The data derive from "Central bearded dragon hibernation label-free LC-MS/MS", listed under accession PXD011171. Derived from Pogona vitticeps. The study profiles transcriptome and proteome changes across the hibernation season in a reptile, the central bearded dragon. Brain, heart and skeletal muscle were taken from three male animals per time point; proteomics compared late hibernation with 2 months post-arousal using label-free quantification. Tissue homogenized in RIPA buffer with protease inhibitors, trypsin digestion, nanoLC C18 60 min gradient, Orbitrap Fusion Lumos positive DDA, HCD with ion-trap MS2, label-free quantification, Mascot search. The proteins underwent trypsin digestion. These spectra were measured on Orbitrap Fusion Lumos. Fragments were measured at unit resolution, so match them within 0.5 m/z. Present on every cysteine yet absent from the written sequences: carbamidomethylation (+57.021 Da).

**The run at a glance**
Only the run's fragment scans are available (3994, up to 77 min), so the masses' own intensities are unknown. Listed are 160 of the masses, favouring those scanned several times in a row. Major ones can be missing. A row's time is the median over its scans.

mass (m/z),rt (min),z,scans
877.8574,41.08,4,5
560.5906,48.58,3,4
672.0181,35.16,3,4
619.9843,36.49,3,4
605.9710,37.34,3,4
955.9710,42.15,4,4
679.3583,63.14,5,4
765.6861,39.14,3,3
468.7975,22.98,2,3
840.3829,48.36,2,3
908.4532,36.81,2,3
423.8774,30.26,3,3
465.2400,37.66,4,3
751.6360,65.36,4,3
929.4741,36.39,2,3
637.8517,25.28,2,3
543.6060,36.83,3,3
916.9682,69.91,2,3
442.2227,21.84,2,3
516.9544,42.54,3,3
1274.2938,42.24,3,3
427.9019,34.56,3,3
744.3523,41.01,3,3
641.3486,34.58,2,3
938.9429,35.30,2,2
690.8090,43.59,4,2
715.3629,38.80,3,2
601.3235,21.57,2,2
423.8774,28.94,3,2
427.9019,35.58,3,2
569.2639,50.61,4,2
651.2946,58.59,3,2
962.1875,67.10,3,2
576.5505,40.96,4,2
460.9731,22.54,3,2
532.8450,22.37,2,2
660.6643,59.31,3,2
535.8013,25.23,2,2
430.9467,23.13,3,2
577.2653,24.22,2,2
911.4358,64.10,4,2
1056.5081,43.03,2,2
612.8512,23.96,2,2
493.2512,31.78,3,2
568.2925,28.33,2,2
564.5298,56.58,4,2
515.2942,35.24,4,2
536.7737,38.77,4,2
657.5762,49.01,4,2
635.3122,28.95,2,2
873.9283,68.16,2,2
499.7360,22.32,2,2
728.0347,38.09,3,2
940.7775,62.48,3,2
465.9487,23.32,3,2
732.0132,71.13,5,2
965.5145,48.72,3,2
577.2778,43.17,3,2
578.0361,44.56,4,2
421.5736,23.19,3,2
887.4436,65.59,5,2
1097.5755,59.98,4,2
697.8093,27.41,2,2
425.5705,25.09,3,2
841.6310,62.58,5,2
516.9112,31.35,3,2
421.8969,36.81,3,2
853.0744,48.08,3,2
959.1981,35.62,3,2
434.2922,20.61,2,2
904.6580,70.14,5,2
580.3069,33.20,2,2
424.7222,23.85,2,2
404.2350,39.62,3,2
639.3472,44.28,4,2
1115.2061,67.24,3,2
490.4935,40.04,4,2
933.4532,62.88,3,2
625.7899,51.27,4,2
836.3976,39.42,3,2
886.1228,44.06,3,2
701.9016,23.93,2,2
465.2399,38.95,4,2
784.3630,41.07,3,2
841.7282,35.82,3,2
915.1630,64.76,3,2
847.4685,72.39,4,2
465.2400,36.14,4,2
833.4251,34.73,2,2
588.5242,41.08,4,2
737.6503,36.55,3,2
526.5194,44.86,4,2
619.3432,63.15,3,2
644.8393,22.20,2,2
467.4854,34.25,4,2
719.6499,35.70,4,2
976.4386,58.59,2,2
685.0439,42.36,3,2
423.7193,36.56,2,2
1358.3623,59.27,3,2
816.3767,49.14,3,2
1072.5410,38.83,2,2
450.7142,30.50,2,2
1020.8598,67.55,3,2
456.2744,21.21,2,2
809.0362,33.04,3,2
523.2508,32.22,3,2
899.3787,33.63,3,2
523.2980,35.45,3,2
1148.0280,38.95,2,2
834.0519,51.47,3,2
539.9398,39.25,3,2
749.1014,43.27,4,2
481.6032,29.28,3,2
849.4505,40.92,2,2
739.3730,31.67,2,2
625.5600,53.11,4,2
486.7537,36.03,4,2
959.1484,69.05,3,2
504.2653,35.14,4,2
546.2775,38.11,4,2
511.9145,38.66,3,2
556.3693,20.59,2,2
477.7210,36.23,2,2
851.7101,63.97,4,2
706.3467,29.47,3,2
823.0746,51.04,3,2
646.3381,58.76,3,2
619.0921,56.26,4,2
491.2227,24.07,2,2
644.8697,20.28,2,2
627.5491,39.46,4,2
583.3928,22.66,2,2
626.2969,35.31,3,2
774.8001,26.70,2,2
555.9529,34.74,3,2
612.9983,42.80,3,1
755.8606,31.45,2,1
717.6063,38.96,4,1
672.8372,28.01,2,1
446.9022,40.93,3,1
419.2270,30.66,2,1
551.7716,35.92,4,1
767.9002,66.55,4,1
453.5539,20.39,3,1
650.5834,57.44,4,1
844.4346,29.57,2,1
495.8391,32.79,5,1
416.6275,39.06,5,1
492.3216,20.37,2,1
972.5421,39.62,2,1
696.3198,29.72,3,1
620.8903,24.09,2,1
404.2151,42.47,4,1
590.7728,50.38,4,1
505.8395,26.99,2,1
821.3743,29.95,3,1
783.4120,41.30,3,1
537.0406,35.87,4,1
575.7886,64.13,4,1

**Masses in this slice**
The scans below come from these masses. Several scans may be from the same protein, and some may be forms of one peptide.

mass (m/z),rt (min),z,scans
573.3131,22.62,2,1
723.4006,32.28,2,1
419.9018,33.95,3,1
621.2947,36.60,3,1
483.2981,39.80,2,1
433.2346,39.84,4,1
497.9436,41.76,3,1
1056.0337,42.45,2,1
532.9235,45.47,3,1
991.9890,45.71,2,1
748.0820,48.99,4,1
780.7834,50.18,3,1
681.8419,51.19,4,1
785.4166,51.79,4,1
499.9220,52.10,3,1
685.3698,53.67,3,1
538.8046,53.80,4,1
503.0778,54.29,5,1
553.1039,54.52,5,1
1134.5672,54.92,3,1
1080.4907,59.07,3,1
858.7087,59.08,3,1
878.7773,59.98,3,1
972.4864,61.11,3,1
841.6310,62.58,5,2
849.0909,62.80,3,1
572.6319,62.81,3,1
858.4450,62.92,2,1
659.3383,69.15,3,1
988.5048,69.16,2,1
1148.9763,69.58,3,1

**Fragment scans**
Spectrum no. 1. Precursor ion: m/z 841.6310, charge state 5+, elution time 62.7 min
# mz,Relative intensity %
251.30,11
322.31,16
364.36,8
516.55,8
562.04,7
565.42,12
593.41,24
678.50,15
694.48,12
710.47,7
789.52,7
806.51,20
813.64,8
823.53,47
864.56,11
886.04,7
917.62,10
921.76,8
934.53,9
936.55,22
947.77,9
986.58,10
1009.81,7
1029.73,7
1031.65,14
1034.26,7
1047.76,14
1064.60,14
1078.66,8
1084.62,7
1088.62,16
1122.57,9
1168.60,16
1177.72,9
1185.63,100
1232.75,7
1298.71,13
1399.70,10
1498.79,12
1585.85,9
Best candidate: IHISDQELQNANASVDDSRLEELKSLLPGPQQLQDFR
Est. probability: 99%
Could also be: n/a
Fragment annotation: b2 251.30; y2 322.31; b3 364.36; y8++ 516.55; y4 565.42; y10++ 593.41; y5 678.50; b6 694.48; y6-NH3 789.52; y6 806.51; b7 823.53; y7 934.53; b8 936.55; y27+++ 1009.81; y8 1031.65; b9 1064.60; y9 1088.62; b21++ or y10-NH3 1168.60; y20++ 1177.72; y10 1185.63; b11-NH3 1232.75; y11 1298.71; y13 1498.79

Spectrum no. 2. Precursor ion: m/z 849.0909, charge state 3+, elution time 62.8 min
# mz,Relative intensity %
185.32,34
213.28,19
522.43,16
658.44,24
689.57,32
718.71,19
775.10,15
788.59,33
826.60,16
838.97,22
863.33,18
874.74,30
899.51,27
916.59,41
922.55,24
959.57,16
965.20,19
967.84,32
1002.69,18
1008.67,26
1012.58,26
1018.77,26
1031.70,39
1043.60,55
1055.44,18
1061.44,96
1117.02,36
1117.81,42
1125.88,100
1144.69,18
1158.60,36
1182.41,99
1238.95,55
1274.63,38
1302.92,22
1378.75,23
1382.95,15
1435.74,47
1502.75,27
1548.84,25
Best candidate: VWRTDPGSIFDIDPLEDNIQSK
Est. probability: 90%
Could also be: n/a
Fragment annotation: y9++ 522.43; b5 658.44; b8 899.51; b9 1012.58; y9 1043.60; y10 1158.60; b11 1274.63; b13 1502.75

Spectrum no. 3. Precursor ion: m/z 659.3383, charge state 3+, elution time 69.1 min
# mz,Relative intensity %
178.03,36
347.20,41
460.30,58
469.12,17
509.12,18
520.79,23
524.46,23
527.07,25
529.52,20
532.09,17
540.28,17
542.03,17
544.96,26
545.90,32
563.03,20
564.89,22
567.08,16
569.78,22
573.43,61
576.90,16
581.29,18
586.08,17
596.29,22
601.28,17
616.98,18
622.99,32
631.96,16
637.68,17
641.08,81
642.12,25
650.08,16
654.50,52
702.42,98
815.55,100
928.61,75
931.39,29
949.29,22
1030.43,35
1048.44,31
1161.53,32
Best candidate: AMEGAGTDESVLIEILATR
Est. probability: 90%
Could also be: n/a
Fragment annotation: y3 347.20; y4 460.30; y5 573.43; b12++ 581.29; b13++ 637.68; y6 702.42; y7 815.55; y8 928.61; b10-H2O 931.39; b10 949.29; b11-H2O 1030.43; b11 1048.44; b12 1161.53

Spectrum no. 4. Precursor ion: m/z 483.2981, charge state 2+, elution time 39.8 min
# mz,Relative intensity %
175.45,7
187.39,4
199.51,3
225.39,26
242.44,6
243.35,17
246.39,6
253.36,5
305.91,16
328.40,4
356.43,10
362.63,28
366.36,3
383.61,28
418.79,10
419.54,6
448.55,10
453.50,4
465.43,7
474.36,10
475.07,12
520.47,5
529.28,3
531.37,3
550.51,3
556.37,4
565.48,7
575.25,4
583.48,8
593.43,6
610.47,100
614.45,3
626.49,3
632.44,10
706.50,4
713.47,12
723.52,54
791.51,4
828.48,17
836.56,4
Best candidate: ELILKGHR
Est. probability: 90%
Could also be: n/a
Fragment annotation: y1 175.45; b2-H2O 225.39; b2 243.35; y5++ 305.91; a3 328.40; b3 356.43; y6++ 362.63; precursor-H2O++ 474.36; y5 610.47; y6 723.52; b7 791.51

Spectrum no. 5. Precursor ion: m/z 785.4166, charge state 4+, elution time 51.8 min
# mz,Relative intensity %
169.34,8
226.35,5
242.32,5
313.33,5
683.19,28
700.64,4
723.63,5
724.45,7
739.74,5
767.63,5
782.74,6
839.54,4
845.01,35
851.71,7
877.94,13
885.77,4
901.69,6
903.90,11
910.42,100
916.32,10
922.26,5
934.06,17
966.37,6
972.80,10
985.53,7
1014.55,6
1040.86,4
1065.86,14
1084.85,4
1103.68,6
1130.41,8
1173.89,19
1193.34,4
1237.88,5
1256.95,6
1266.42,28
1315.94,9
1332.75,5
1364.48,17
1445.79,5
Best candidate: VSGPAPVGQSEWLEQKLTKSDRPELTSAK
Est. probability: 99%
Could also be: n/a
Fragment annotation: b2-H2O 169.34; b3-H2O 226.35; a4 313.33; y13++ 723.63; y15++ 851.71; y23+++ 877.94; y8 901.69; b17++ or y24-H2O+++ 903.90; y16++ 916.32; y17++ 972.80; y18++ 1065.86; y10 1103.68; y19++ 1130.41; y20++ 1173.89; y22++ 1266.42; y23++ 1315.94; y12 1332.75; y24++ 1364.48; y13 1445.79

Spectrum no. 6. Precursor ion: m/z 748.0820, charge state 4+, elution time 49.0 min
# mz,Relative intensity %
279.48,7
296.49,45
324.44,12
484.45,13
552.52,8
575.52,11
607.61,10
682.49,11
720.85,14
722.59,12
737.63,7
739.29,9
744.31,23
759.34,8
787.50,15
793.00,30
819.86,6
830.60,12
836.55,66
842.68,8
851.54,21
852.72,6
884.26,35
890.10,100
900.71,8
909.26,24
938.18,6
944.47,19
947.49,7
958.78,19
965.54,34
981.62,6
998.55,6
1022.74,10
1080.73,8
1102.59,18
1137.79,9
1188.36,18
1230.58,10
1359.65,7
Best candidate: CYCMTDDKVDKTLEQHENFTEVAR
Est. probability: 99%
Could also be: n/a
Fragment annotation: a2 296.49; b2 324.44; b3 484.45; y5 575.52; y17+++ 682.49; y18+++ 720.85; y6 722.59; y13++ 787.50; y7 836.55; y14-H2O++ 842.68; y14++ 851.54; y15++ 909.26; b15++ 944.47; y8-H2O 947.49; y16++ 958.78; y8 965.54; y17++ 1022.74; y9 1102.59; y19++ 1137.79; y20++ 1188.36; y10 1230.58; y11 1359.65

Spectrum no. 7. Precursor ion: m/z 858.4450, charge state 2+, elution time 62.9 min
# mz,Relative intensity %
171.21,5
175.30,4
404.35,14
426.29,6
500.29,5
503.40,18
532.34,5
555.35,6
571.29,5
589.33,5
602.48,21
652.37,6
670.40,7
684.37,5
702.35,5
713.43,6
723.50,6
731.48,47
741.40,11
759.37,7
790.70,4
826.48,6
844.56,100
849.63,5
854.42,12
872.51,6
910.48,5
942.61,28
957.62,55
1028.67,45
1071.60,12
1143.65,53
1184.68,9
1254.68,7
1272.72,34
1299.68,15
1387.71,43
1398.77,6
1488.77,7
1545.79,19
Best candidate: GLGTDEDAIIEVVTQR
Est. probability: 99%
Could also be: n/a
Fragment annotation: b2 171.21; y1 175.30; y3 404.35; b5-H2O 426.29; y4 503.40; b6-H2O 555.35; y5 602.48; b7-H2O 670.40; y6-H2O 713.43; y6 731.48; b8-H2O 741.40; b8 759.37; y7-H2O 826.48; y7 844.56; precursor-H2O++ 849.63; b9-H2O 854.42; b9 872.51; y8 957.62; y9 1028.67; y10 1143.65; y11-H2O 1254.68; y11 1272.72; y12 1387.71; y13 1488.77; y14 1545.79

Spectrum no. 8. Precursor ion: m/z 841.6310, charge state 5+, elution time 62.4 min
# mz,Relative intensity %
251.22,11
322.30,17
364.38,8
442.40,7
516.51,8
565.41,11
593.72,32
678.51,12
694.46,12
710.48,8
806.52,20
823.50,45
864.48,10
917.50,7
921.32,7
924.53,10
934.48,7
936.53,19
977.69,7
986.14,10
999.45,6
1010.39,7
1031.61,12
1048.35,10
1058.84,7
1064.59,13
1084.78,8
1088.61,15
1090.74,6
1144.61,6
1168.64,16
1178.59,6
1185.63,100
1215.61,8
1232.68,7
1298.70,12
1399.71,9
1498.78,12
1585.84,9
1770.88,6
Same precursor as scan 1 and at about the same time. The peaks in common include that scan's y7, y8, y8++, y9, y10, y10++, y11 and y13.
Best candidate: IHISDQELQNANASVDDSRLEELKSLLPGPQQLQDFR
Est. probability: 99%
Could also be: n/a
Fragment annotation: b2 251.22; y2 322.30; b3 364.38; y8++ 516.51; y4 565.41; y10++ 593.72; y5 678.51; b6 694.46; y6 806.52; b7 823.50; y7-NH3 917.50; y24+++ 924.53; y7 934.48; b8 936.53; y26+++ 986.14; y8 1031.61; b29+++ 1058.84; b9 1064.59; y9 1088.61; b21++ or y10-NH3 1168.64; b10 1178.59; y10 1185.63; b11-NH3 1232.68; y11 1298.70; y13 1498.78

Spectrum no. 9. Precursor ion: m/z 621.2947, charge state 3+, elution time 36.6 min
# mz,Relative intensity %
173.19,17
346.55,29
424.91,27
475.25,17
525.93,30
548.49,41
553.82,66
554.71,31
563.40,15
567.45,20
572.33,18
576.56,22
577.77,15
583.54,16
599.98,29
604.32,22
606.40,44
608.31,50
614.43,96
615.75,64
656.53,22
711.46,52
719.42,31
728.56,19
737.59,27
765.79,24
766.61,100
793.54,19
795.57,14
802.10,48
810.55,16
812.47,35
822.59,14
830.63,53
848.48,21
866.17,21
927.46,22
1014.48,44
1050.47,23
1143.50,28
Best candidate: SLHHMIESDTSGEYKK
Est. probability: 99%
Could also be: n/a
Fragment annotation: a2 173.19; b7++ 424.91; b4 475.25; b9++ 525.93; y10-H2O++ 563.40; y4 or b10-H2O++ 567.45; y10++ 572.33; b10++ 576.56; b5 606.40; y6 711.46; b6 719.42; y7 812.47; y14-H2O++ 822.59; b7 848.48; y8 927.46; y9 1014.48; b9 1050.47; y10 1143.50

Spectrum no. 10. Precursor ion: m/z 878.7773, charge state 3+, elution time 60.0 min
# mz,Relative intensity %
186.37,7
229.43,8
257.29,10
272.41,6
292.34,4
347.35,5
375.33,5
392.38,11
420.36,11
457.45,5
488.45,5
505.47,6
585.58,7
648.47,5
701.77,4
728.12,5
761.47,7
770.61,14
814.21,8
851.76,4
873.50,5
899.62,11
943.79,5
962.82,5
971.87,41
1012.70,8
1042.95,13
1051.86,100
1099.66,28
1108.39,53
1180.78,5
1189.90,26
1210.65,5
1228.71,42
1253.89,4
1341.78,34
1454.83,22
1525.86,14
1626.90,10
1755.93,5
Best candidate: GAGAYICGEETALIESLEGKQGKPR
Est. probability: 99%
Could also be: n/a
Fragment annotation: b3 186.37; y4++ 229.43; b4 257.29; y2 272.41; b7++ 347.35; a5 392.38; b5 420.36; y4 457.45; y5 585.58; y18+++ 648.47; y19+++ 701.77; y13++ 728.12; y7 770.61; y15++ 814.21; y8 899.62; y18-H2O++ 962.82; y18++ 971.87; y9 1012.70; y19-H2O++ or y19-NH3++ 1042.95; y19++ 1051.86; y10 1099.66; y20++ 1108.39; y21++ 1189.90; y11-H2O 1210.65; y11 1228.71; y23++ 1253.89; y12 1341.78; y13 1454.83; y14 1525.86; y15 1626.90; y16 1755.93

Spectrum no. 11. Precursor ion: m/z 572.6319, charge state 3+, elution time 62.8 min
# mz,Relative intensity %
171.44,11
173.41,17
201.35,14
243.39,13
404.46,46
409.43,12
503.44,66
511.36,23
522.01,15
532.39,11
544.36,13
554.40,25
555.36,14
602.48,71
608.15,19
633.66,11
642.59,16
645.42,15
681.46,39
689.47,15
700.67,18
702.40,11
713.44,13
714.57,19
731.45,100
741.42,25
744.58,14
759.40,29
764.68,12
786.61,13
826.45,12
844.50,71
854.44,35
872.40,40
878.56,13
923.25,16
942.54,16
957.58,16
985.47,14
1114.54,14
The same neutral mass as scan 7, at another charge and at about the same time. The peaks in common include scan 7's b8, b9, y3, y4, y5, y6, y7 and y8.
Best candidate: GLGTDEDAIIEVVTQR
Est. probability: 99%
Could also be: n/a
Fragment annotation: y3 404.46; y4 503.44; y5 602.48; y6-H2O 713.44; y6 731.45; b8-H2O 741.42; b8 759.40; y14-H2O++ 764.68; y7-H2O 826.45; y7 844.50; b9-H2O 854.44; b9 872.40; y8 957.58; b10 985.47; b11 1114.54

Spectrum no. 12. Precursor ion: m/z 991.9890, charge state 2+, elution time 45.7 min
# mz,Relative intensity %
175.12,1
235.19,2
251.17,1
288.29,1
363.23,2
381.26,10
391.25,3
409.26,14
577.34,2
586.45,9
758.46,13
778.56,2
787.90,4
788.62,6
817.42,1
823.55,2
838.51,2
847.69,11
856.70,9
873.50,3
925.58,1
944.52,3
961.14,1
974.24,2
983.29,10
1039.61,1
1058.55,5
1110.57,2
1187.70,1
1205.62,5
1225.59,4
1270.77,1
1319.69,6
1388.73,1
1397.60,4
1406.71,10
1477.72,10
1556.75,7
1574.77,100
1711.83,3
Best candidate: GTIHPASNFNADGDAQVLR
Est. probability: 99%
Could also be: n/a
Fragment annotation: y1 175.12; y2 288.29; a4 381.26; b4-H2O 391.25; b4 409.26; b6 577.34; y5 586.45; y7 758.46; b8 778.56; y15++ 787.90; y16-H2O++ 847.69; y16++ 856.70; y8 873.50; b9 925.58; y9 944.52; precursor-H2O++ 983.29; b10 1039.61; y10 1058.55; b11 1110.57; y11-H2O 1187.70; y11 1205.62; b12 1225.59; y12 1319.69; y13-H2O 1388.73; b14 1397.60; y13 1406.71; y14 1477.72; y15-H2O 1556.75; y15 1574.77; y16 1711.83

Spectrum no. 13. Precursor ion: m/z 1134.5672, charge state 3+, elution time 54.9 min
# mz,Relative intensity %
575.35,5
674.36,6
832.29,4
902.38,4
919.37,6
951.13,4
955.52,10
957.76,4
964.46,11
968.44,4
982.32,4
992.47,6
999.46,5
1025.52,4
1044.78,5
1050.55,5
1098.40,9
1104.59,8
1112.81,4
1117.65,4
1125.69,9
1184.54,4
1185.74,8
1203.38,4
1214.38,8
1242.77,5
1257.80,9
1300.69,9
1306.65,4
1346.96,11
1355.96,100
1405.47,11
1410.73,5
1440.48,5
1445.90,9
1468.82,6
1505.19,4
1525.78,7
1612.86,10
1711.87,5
Best candidate: GTSFEAVPVSGGSASVEKVSGPAPVGQSEWLEQK
Est. probability: 90%
Could also be: n/a
Fragment annotation: b6-H2O 575.35; b7-H2O 674.36; y7-NH3 902.38; y7 919.37; y19-H2O++ 1025.52; y9 1104.59; y23++ 1185.74; y24++ 1214.38; y25++ 1257.80; y11 1300.69; a15 1306.65; y27-H2O++ 1346.96; y27++ 1355.96; y28++ 1405.47; y13 1468.82; y30++ 1505.19; y14 1525.78; y15 1612.86; y16 1711.87

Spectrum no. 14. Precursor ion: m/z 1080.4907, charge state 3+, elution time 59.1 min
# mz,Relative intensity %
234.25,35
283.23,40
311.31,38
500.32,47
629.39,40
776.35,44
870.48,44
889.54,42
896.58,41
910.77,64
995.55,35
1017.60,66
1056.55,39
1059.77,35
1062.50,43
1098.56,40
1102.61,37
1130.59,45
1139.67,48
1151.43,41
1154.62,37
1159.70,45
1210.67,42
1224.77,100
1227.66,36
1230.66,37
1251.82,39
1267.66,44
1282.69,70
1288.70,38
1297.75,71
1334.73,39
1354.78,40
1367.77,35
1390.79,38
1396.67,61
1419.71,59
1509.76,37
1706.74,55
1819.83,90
Best candidate: FYLEKECKEYCGVLPDGDDEFLQLGSQ
Est. probability: 99%
Could also be: n/a
Fragment annotation: y2 234.25; a2 283.23; b2 311.31; y23+++ 896.58; b14++ 910.77; b8 1098.56; b18++ 1102.61; y10 1151.43; b20++ 1224.77; b9 1227.66; b22++ 1354.78; b10 1390.79; b13 1706.74; b14 1819.83

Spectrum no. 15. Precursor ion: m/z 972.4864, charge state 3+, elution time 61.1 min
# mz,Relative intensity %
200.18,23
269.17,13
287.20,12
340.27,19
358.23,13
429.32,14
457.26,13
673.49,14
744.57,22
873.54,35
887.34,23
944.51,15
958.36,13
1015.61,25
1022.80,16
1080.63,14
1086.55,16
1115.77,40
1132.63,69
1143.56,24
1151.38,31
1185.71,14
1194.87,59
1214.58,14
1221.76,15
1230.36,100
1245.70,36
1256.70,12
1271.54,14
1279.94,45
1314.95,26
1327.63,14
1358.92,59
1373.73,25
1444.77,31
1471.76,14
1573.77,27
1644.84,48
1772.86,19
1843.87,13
Best candidate: AQSAVASAADEAAKAEAQICVEANEAIVK
Est. probability: 99%
Could also be: n/a
Fragment annotation: b2 200.18; b3-H2O 269.17; b3 287.20; b4-H2O 340.27; b4 358.23; a5 429.32; b5 457.26; y6 673.49; y7 744.57; y8 873.54; y16++ 887.34; y18++ 958.36; y19++ 1022.80; b22++ 1086.55; y21++ 1115.77; y10 1132.63; b13 1143.56; y22++ 1151.38; y23-H2O++ 1185.71; y23++ 1194.87; y24++ 1230.36; y11 1245.70; b14 1271.54; y25++ 1279.94; y26++ 1314.95; y27++ 1358.92; y12 1373.73; y13 1444.77; b16 1471.76; y14 1573.77; y15 1644.84; y16 1772.86; y17 1843.87

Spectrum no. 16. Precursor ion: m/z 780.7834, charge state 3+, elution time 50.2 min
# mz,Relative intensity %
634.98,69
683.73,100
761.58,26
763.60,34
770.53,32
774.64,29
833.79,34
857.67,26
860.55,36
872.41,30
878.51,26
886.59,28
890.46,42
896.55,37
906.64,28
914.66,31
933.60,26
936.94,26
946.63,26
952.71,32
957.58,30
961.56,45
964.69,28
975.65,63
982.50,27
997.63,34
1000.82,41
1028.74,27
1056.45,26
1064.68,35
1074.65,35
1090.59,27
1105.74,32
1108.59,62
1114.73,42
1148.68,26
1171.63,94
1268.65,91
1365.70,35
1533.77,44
Best candidate: LVKPQKLPAPPPLAEEEGLASR
Est. probability: 90%
Could also be: n/a
Fragment annotation: y12++ 634.98; y13++ 683.73; y7 761.58; y8-H2O 872.41; b8-H2O 886.59; y8 890.46; b9-H2O 957.58; y9 961.56; b9 975.65; y19++ 1000.82; y20++ 1064.68; y10 1074.65; y11 1171.63; y12 1268.65; y13 1365.70; y15 1533.77

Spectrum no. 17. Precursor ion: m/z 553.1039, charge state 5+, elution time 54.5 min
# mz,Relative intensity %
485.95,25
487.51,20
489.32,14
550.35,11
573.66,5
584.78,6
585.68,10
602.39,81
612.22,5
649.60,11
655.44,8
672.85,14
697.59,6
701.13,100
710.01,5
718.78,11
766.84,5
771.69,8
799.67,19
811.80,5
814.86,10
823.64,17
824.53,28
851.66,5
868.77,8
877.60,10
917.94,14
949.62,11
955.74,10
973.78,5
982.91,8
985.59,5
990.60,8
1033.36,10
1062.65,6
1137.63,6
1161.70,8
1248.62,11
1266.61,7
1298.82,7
Best candidate: SRDIEVVEGMPLHTELSGNLVPIKK
Est. probability: 90%
Could also be: n/a
Fragment annotation: y5 584.78; y6 697.59; y13++ 718.78; b7 799.67; y7 811.80; y15-H2O++ 814.86; y15++ 823.64; y8-NH3 851.66; y8 868.77; y17++ 917.94; y9 955.74; b9 985.59; b19++ 1033.36; y12 1298.82

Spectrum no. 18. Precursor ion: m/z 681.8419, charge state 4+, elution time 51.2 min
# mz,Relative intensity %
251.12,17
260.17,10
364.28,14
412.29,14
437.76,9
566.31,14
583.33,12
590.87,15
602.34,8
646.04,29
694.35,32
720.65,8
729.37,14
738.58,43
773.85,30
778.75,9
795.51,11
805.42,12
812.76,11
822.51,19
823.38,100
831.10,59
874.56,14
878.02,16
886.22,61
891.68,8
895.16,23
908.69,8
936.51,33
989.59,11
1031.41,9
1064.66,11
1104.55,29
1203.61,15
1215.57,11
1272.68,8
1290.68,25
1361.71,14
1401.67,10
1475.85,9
Relative to scan 1, this peptide measures about 1479.78 Da lighter. Shared peaks include scan 1's b2, b3, b6, b7, b8 and b9. Moved by the same mass, divided by the ion's charge: that scan's y20++ to 437.76 (y7++ here).
Best candidate: IHISDQELQNANASVDDSRLEELK
Est. probability: 99%
Could also be: n/a
Fragment annotation: b2 251.12; y2 260.17; b3 364.28; b7++ 412.29; y7++ 437.76; b5 566.31; y10++ 602.34; y11++ 646.04; b6 694.35; y19+++ 720.65; y13-H2O++ 729.37; y13++ 738.58; y14++ 773.85; a7 795.51; b7-H2O 805.42; b7 823.38; y15++ 831.10; y7 874.56; y16-H2O++ 886.22; y16++ 895.16; a8 908.69; b8 936.51; y8 989.59; b9 1064.66; y9 1104.55; y10 1203.61; y11-H2O 1272.68; y11 1290.68; y12 1361.71; y13 1475.85

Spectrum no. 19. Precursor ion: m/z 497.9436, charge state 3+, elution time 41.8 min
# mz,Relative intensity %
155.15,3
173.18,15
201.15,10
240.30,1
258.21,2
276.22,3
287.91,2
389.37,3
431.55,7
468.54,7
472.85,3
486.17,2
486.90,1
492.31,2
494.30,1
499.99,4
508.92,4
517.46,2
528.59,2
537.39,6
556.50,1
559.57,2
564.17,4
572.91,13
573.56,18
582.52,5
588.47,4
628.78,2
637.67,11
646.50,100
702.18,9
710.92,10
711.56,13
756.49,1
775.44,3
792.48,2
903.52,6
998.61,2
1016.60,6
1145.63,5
Best candidate: AEFAERTVAKLEK
Est. probability: 99%
Could also be: n/a
Fragment annotation: a2 173.18; b2 201.15; y2-H2O 258.21; y2 276.22; y3 389.37; y11+++ 431.55; y8++ 472.85; y9++ 537.39; y10++ 572.91; y5 588.47; y11-H2O++ 637.67; y11++ 646.50; y12-H2O++ 702.18; y12++ 710.92

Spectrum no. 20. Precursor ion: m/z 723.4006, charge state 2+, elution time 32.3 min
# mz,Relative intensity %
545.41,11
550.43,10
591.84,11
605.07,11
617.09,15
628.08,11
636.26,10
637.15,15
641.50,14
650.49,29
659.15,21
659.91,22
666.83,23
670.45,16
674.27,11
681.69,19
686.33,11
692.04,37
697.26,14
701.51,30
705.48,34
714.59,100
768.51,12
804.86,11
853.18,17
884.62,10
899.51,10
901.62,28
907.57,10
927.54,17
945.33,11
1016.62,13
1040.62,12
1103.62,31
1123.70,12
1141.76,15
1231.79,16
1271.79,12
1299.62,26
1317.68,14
Best candidate: LTKSDRPELTSAK
Est. probability: 99%
Could also be: n/a
Fragment annotation: b5 545.41; b6 701.51; precursor-H2O++ 714.59; y8-NH3 884.62; y8 901.62; b8 927.54; y9 1016.62; b9 1040.62; y10 1103.62; b10-H2O 1123.70; b10 1141.76; y11 1231.79; a12 1271.79

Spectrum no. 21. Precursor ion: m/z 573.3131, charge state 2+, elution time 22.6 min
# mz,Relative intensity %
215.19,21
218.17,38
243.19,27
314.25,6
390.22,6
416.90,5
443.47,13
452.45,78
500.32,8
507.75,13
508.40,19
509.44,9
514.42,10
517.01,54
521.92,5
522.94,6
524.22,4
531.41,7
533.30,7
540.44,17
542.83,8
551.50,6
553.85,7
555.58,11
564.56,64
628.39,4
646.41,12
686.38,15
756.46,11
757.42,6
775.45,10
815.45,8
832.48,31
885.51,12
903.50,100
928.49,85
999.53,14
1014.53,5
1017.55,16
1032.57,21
Best candidate: IEAGEKKGDAK
Est. probability: 99%
Could also be: n/a
Fragment annotation: a2 215.19; y2 218.17; b2 243.19; b3 314.25; y4 390.22; y8++ 416.90; y9-H2O++ 443.47; y9++ 452.45; b5 or y5-H2O 500.32; y10-H2O++ 507.75; y10++ 517.01; precursor-H2O++ 564.56; y6 646.41; b7 756.46; y7 775.45; y8-NH3 815.45; y8 832.48; y9-H2O 885.51; y9 903.50; b9 928.49; b10 999.53; y10-H2O 1014.53; y10 1032.57

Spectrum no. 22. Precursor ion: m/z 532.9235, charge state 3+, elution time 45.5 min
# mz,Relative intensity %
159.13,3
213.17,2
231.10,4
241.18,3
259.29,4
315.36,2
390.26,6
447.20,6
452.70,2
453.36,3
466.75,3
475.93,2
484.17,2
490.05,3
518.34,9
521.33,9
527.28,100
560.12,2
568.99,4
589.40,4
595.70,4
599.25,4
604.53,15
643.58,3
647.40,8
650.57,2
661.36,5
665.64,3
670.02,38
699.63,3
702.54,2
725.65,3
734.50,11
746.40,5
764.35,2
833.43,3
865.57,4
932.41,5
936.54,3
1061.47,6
Best candidate: EEMARFWEKNTR
Est. probability: 99%
Could also be: n/a
Fragment annotation: imm. W 159.13; b2-H2O 241.18; b7-H2O++ 466.75; y4 518.34; precursor-H2O+++ 527.28; y8++ 568.99; b5-H2O 599.25; y9++ or b9++ 604.53; y5 647.40; y10++ 670.02; y11++ 734.50; b6-H2O 746.40; b6 764.35; y6 833.43; b7-H2O 932.41; b8-H2O 1061.47

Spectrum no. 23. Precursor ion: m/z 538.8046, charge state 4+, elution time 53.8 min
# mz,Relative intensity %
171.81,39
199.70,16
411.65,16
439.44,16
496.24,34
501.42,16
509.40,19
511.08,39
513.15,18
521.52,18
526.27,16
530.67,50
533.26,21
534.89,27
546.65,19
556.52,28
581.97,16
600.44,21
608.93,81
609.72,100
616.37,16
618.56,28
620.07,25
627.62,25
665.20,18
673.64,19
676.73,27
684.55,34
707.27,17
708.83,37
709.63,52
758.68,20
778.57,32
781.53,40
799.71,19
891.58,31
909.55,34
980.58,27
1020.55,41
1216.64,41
Best candidate: NGHVRIAEILLDHGAPIQAK
Est. probability: 90%
Could also be: n/a
Fragment annotation: y8++ 411.65; b8++ 439.44; b9++ 496.24; b14+++ 509.40; y15+++ 530.67; b15+++ 533.26; y5 556.52; y11++ 581.97; b11++ 608.93; y6 627.62; y7 684.55; b11 1216.64

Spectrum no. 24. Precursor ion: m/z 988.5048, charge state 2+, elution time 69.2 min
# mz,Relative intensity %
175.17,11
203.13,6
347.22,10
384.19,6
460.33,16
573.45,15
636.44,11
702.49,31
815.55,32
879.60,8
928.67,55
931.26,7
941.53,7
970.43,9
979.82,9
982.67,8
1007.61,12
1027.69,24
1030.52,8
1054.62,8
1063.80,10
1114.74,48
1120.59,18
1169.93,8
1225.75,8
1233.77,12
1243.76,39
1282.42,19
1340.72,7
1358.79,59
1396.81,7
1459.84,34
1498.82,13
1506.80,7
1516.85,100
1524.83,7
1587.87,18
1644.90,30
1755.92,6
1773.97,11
The same neutral mass as scan 3, at another charge and at about the same time. The peaks in common include scan 3's y3, y5, y6, y7 and y8.
Best candidate: AMEGAGTDESVLIEILATR
Est. probability: 99%
Could also be: n/a
Fragment annotation: y1 or a2 175.17; b2 203.13; y3 347.22; y4 or b5 460.33; y5 573.45; y6 702.49; y7 815.55; y8 928.67; b10-H2O 931.26; precursor-H2O++ 979.82; y9 1027.69; b11-H2O 1030.52; y10 1114.74; y11-H2O 1225.75; y11 1243.76; y12-H2O 1340.72; y12 1358.79; y13 1459.84; y14-H2O or b15-H2O 1498.82; y14 1516.85; y15 1587.87; y16 1644.90; y17-H2O 1755.92; y17 1773.97

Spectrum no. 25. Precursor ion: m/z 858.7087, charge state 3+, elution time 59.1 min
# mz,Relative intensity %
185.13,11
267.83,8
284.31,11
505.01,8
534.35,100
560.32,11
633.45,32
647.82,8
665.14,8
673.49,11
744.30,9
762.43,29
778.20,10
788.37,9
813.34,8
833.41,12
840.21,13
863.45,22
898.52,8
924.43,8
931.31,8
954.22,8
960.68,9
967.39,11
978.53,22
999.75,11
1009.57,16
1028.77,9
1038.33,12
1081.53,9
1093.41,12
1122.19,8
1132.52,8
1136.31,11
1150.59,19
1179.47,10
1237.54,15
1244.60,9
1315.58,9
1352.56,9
Best candidate: ALVFELCCNDDSGDDTEVPYVR
Est. probability: 99%
Could also be: n/a
Fragment annotation: b2 185.13; y4++ 267.83; b3 284.31; y4 534.35; b5 560.32; y5 633.45; b6 673.49; y6 762.43; b7 833.41; y7 863.45; y8 978.53; y9 1093.41; y10-H2O 1132.52; y10 1150.59; y11 1237.54; y12 1352.56

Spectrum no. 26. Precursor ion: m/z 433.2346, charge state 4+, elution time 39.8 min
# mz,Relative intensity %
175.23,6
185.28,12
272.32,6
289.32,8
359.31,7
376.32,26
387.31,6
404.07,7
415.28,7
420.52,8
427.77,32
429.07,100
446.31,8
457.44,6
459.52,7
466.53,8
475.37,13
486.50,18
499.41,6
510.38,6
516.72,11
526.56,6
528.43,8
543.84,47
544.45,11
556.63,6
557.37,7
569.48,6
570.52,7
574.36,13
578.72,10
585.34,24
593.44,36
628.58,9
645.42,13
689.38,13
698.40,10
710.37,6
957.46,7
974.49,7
Best candidate: SDRPELTSAKAVVSGGR
Est. probability: 99%
Could also be: n/a
Fragment annotation: y1 175.23; y3 289.32; y4 376.32; y8++ 387.31; precursor-H2O++++ 429.07; y10++ 466.53; y5 475.37; y11++ 516.72; y6 574.36; b11++ 578.72; b5 585.34; b12++ 628.58; y7 645.42; b6 698.40; b9 957.46

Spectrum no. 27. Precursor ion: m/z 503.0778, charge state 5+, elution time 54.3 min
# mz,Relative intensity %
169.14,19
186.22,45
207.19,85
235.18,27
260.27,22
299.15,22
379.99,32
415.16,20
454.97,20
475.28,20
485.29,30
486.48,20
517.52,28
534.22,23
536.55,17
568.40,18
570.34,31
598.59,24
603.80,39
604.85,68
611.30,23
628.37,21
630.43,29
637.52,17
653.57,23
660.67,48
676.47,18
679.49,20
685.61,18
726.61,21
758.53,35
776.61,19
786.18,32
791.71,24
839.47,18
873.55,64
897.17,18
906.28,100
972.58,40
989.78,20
Best candidate: AYIGKPAPDFHATAVVDGAIKEIK
Est. probability: 99%
Could also be: n/a
Fragment annotation: a2 207.19; b2 235.18; y2 260.27; y7++ 379.99; y4 517.52; y10++ 536.55; y18+++ or b19+++ 628.37; y5 or b6 630.43; y19+++ 660.67; b13-H2O++ 676.47; b13++ 685.61; y14++ 726.61; y7 758.53; y8 873.55; b18-H2O++ or y17-H2O++ 897.17; y17++ or b18++ 906.28; y9 972.58

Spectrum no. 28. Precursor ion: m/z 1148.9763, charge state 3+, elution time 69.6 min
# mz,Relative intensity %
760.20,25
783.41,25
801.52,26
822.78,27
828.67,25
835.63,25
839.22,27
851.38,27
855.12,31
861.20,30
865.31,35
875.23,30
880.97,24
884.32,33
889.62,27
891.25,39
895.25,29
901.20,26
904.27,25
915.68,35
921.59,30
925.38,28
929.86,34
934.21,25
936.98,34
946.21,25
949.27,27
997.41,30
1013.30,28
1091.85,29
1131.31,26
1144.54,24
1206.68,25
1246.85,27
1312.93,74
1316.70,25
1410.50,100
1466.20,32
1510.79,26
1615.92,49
Best candidate: LALQAQPVPDELVTKLLGNQATFSPIVTVEPR
Est. probability: 90%
Could also be: n/a
Fragment annotation: y16++ 865.31; b17++ 915.68; y17++ 921.59; y9 997.41; b21-H2O++ 1091.85; y10 1144.54; y22++ 1206.68; y24++ 1312.93; y12 1316.70; y26++ 1410.50; y28++ 1510.79; y15 1615.92

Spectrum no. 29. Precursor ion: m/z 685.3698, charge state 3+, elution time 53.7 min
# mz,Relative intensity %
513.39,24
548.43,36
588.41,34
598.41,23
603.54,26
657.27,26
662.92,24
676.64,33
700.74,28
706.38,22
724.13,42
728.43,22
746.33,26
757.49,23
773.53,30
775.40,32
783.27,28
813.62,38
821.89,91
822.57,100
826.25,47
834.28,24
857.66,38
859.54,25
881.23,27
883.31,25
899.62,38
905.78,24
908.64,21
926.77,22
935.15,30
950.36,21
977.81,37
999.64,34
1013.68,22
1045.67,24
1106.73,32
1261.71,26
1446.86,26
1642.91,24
Compared with scan 5, the neutral mass is about 1084.55 Da lighter. Shifted by that mass, divided by the ion's charge: scan 5's y22++ to 724.13 (y12++ here), y23++ to 773.53 (y13++ here), y24++ to 821.89 (y14++ here).
Best candidate: VSGPAPVGQSEWLEQKLTK
Est. probability: 99%
Could also be: n/a
Fragment annotation: y14+++ 548.43; b12++ 598.41; y12++ 724.13; y6-H2O 728.43; y6 746.33; y13++ 773.53; b15++ 783.27; y14++ 821.89; y15++ 857.66; y7 859.54; y16++ 905.78; y18++ 977.81; y8 1045.67; y10 1261.71; y12 1446.86; y14 1642.91

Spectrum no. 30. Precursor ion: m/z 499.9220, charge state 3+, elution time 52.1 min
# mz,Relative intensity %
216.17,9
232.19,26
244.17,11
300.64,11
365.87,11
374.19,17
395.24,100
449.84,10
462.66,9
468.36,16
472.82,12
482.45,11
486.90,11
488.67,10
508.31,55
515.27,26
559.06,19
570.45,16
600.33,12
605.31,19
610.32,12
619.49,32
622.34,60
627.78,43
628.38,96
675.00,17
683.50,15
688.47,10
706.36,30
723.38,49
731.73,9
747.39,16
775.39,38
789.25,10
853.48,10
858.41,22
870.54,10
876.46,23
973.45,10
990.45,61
Best candidate: DQDRIFTNLYGR
Est. probability: 99%
Could also be: n/a
Fragment annotation: a2 216.17; y2 232.19; b2 244.17; y3 395.24; b8-H2O++ 486.90; y4 508.31; b4 515.27; y9++ 570.45; a5 600.33; y5-NH3 605.31; b5-H2O 610.32; y5 622.34; y10++ 627.78; y6-NH3 706.36; y6 723.38; b6 775.39; y7-NH3 853.48; b7-H2O 858.41; y7 870.54; b7 876.46; b8-NH3 973.45; b8 990.45

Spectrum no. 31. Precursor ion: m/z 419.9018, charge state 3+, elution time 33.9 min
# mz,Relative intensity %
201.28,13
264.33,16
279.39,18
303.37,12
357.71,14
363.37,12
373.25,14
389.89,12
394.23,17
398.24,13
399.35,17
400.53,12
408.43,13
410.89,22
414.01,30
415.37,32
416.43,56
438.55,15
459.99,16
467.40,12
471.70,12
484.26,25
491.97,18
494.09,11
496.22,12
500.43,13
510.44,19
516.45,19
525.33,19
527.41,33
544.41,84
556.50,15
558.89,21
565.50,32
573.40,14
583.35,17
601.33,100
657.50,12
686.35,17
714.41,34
Best candidate: REEEGIQLRK
Est. probability: 50%
Could also be: REEEGLQLRK 50%
The I/L forms fit the peaks equally well.
Fragment annotation, assuming the first: y2 303.37; b6++ or y6++ 357.71; b3-NH3 or y3-H2O 398.24; y3-NH3 399.35; b3 415.37; y3 416.43; y4-NH3 or b4-NH3 527.41; y4 544.41; b9++ 556.50; b5 601.33; y5 657.50; b6 or y6 714.41

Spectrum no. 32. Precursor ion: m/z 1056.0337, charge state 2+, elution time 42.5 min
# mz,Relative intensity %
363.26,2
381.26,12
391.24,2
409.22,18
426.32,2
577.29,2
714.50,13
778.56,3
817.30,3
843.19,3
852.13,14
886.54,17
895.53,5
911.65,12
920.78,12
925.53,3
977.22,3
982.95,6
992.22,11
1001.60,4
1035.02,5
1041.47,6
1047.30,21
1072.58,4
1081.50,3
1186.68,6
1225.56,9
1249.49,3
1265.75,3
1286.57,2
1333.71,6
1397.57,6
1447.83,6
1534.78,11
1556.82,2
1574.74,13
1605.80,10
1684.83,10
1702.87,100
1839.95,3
Against scan 12, this peptide measures about 128.09 Da heavier. Recurring here: scan 12's b4, b6, b8, b9, b12 and b14. Shifted by that mass: scan 12's y5 to 714.50 (y6 here), y7 to 886.54 (y8 here), y8 to 1001.60 (y9 here), y9 to 1072.58 (y10 here), y10 to 1186.68 (y11 here).
Best candidate: GTIHPASNFNADGDAQVLRK
Est. probability: 99%
Could also be: n/a
Fragment annotation: a4 381.26; b4-H2O 391.24; b4 409.22; b6 577.29; y6 714.50; b8 778.56; y16++ 852.13; y8 886.54; y17-H2O++ 911.65; y17++ 920.78; b9 925.53; y18++ 977.22; b19++ 982.95; y9 1001.60; precursor-H2O++ 1047.30; y10 1072.58; y11 1186.68; b12 1225.56; y12 1333.71; b14 1397.57; y13 1447.83; y14 1534.78; y15 1605.80; y16-H2O 1684.83; y16 1702.87; y17 1839.95

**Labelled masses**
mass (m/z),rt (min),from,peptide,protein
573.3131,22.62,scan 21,IEAGEKKGDAK,NDUFS3
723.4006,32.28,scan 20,LTKSDRPELTSAK,ETFA
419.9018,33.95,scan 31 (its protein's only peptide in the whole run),REEEGIQLRK (I or L uncertain),KPNA5 (rests on one peptide)
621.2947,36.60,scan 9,SLHHMIESDTSGEYKK,ANXA6
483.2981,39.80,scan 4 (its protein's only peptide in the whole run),ELILKGHR,PCNX3 (rests on one peptide)
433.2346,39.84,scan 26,SDRPELTSAKAVVSGGR,ETFA
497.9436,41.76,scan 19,AEFAERTVAKLEK,a variant or close relative of TPM2
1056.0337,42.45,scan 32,GTIHPASNFNADGDAQVLRK,ANXA6
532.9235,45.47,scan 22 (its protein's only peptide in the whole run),EEMARFWEKNTR,SDHC (rests on one peptide)
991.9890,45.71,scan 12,GTIHPASNFNADGDAQVLR,ANXA6
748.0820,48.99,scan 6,CYCMTDDKVDKTLEQHENFTEVAR,ANK1
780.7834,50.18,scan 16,LVKPQKLPAPPPLAEEEGLASR,ANK1
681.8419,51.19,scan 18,IHISDQELQNANASVDDSRLEELK,UBA1
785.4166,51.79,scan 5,VSGPAPVGQSEWLEQKLTKSDRPELTSAK,ETFA
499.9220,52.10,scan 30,DQDRIFTNLYGR,NDUFV1
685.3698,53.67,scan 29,VSGPAPVGQSEWLEQKLTK,ETFA
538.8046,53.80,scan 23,NGHVRIAEILLDHGAPIQAK,ANK1
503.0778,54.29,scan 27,AYIGKPAPDFHATAVVDGAIKEIK,PRDX2
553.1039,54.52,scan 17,SRDIEVVEGMPLHTELSGNLVPIKK,ANK1
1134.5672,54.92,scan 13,GTSFEAVPVSGGSASVEKVSGPAPVGQSEWLEQK,ETFA
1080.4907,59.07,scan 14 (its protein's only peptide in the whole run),FYLEKECKEYCGVLPDGDDEFLQLGSQ,Protein AMBP (A0A6J0UVN9) (rests on one peptide)
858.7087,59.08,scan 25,ALVFELCCNDDSGDDTEVPYVR,UBA1
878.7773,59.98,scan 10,GAGAYICGEETALIESLEGKQGKPR,NDUFV1
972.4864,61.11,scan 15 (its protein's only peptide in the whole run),AQSAVASAADEAAKAEAQICVEANEAIVK,ATP5F1D (rests on one peptide)
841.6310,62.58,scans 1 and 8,IHISDQELQNANASVDDSRLEELKSLLPGPQQLQDFR,UBA1
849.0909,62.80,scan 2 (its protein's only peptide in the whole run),VWRTDPGSIFDIDPLEDNIQSK,NEBL (rests on one peptide)
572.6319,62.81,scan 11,GLGTDEDAIIEVVTQR,ANXA6
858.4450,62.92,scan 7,GLGTDEDAIIEVVTQR,ANXA6
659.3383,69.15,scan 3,AMEGAGTDESVLIEILATR,ANXA6
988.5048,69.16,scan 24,AMEGAGTDESVLIEILATR,ANXA6
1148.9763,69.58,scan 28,LALQAQPVPDELVTKLLGNQATFSPIVTVEPR,ANK1

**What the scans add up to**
- Scans 1, 8, 18 and 25: 3 peptides of E1 ubiquitin-activating enzyme (UBA1, A0A6J0U4P9). These scans cover residues 808-844 and 1034-1055 of its 1059 residues.
- Scans 3, 7, 9, 11, 12, 24 and 32: 5 peptides of Annexin (ANXA6, A0A6J0UY67). These scans cover residues 300-315, 355-374, 378-393 and 447-465 of its 673 residues.
- Scans 5, 13, 20, 26 and 29: 5 peptides of Electron transfer flavoprotein subunit alpha (ETFA, A0ABM5EZ01). These scans cover residues 175-228 of its 337 residues.
- Scans 6, 16, 17, 23 and 28: 5 peptides of Ankyrin-1 isoform X1 (ANK1, A0A6J0SM25). These scans cover residues 322-341, 1001-1022, 1154-1185 and 1306-1354 of its 1885 residues.
- Scans 10 and 30: 2 peptides of NADH dehydrogenase [ubiquinone] flavoprotein 1, mitochondrial (NDUFV1, A0A6J0TPK3). These scans cover residues 41-52 and 204-228 of its 467 residues.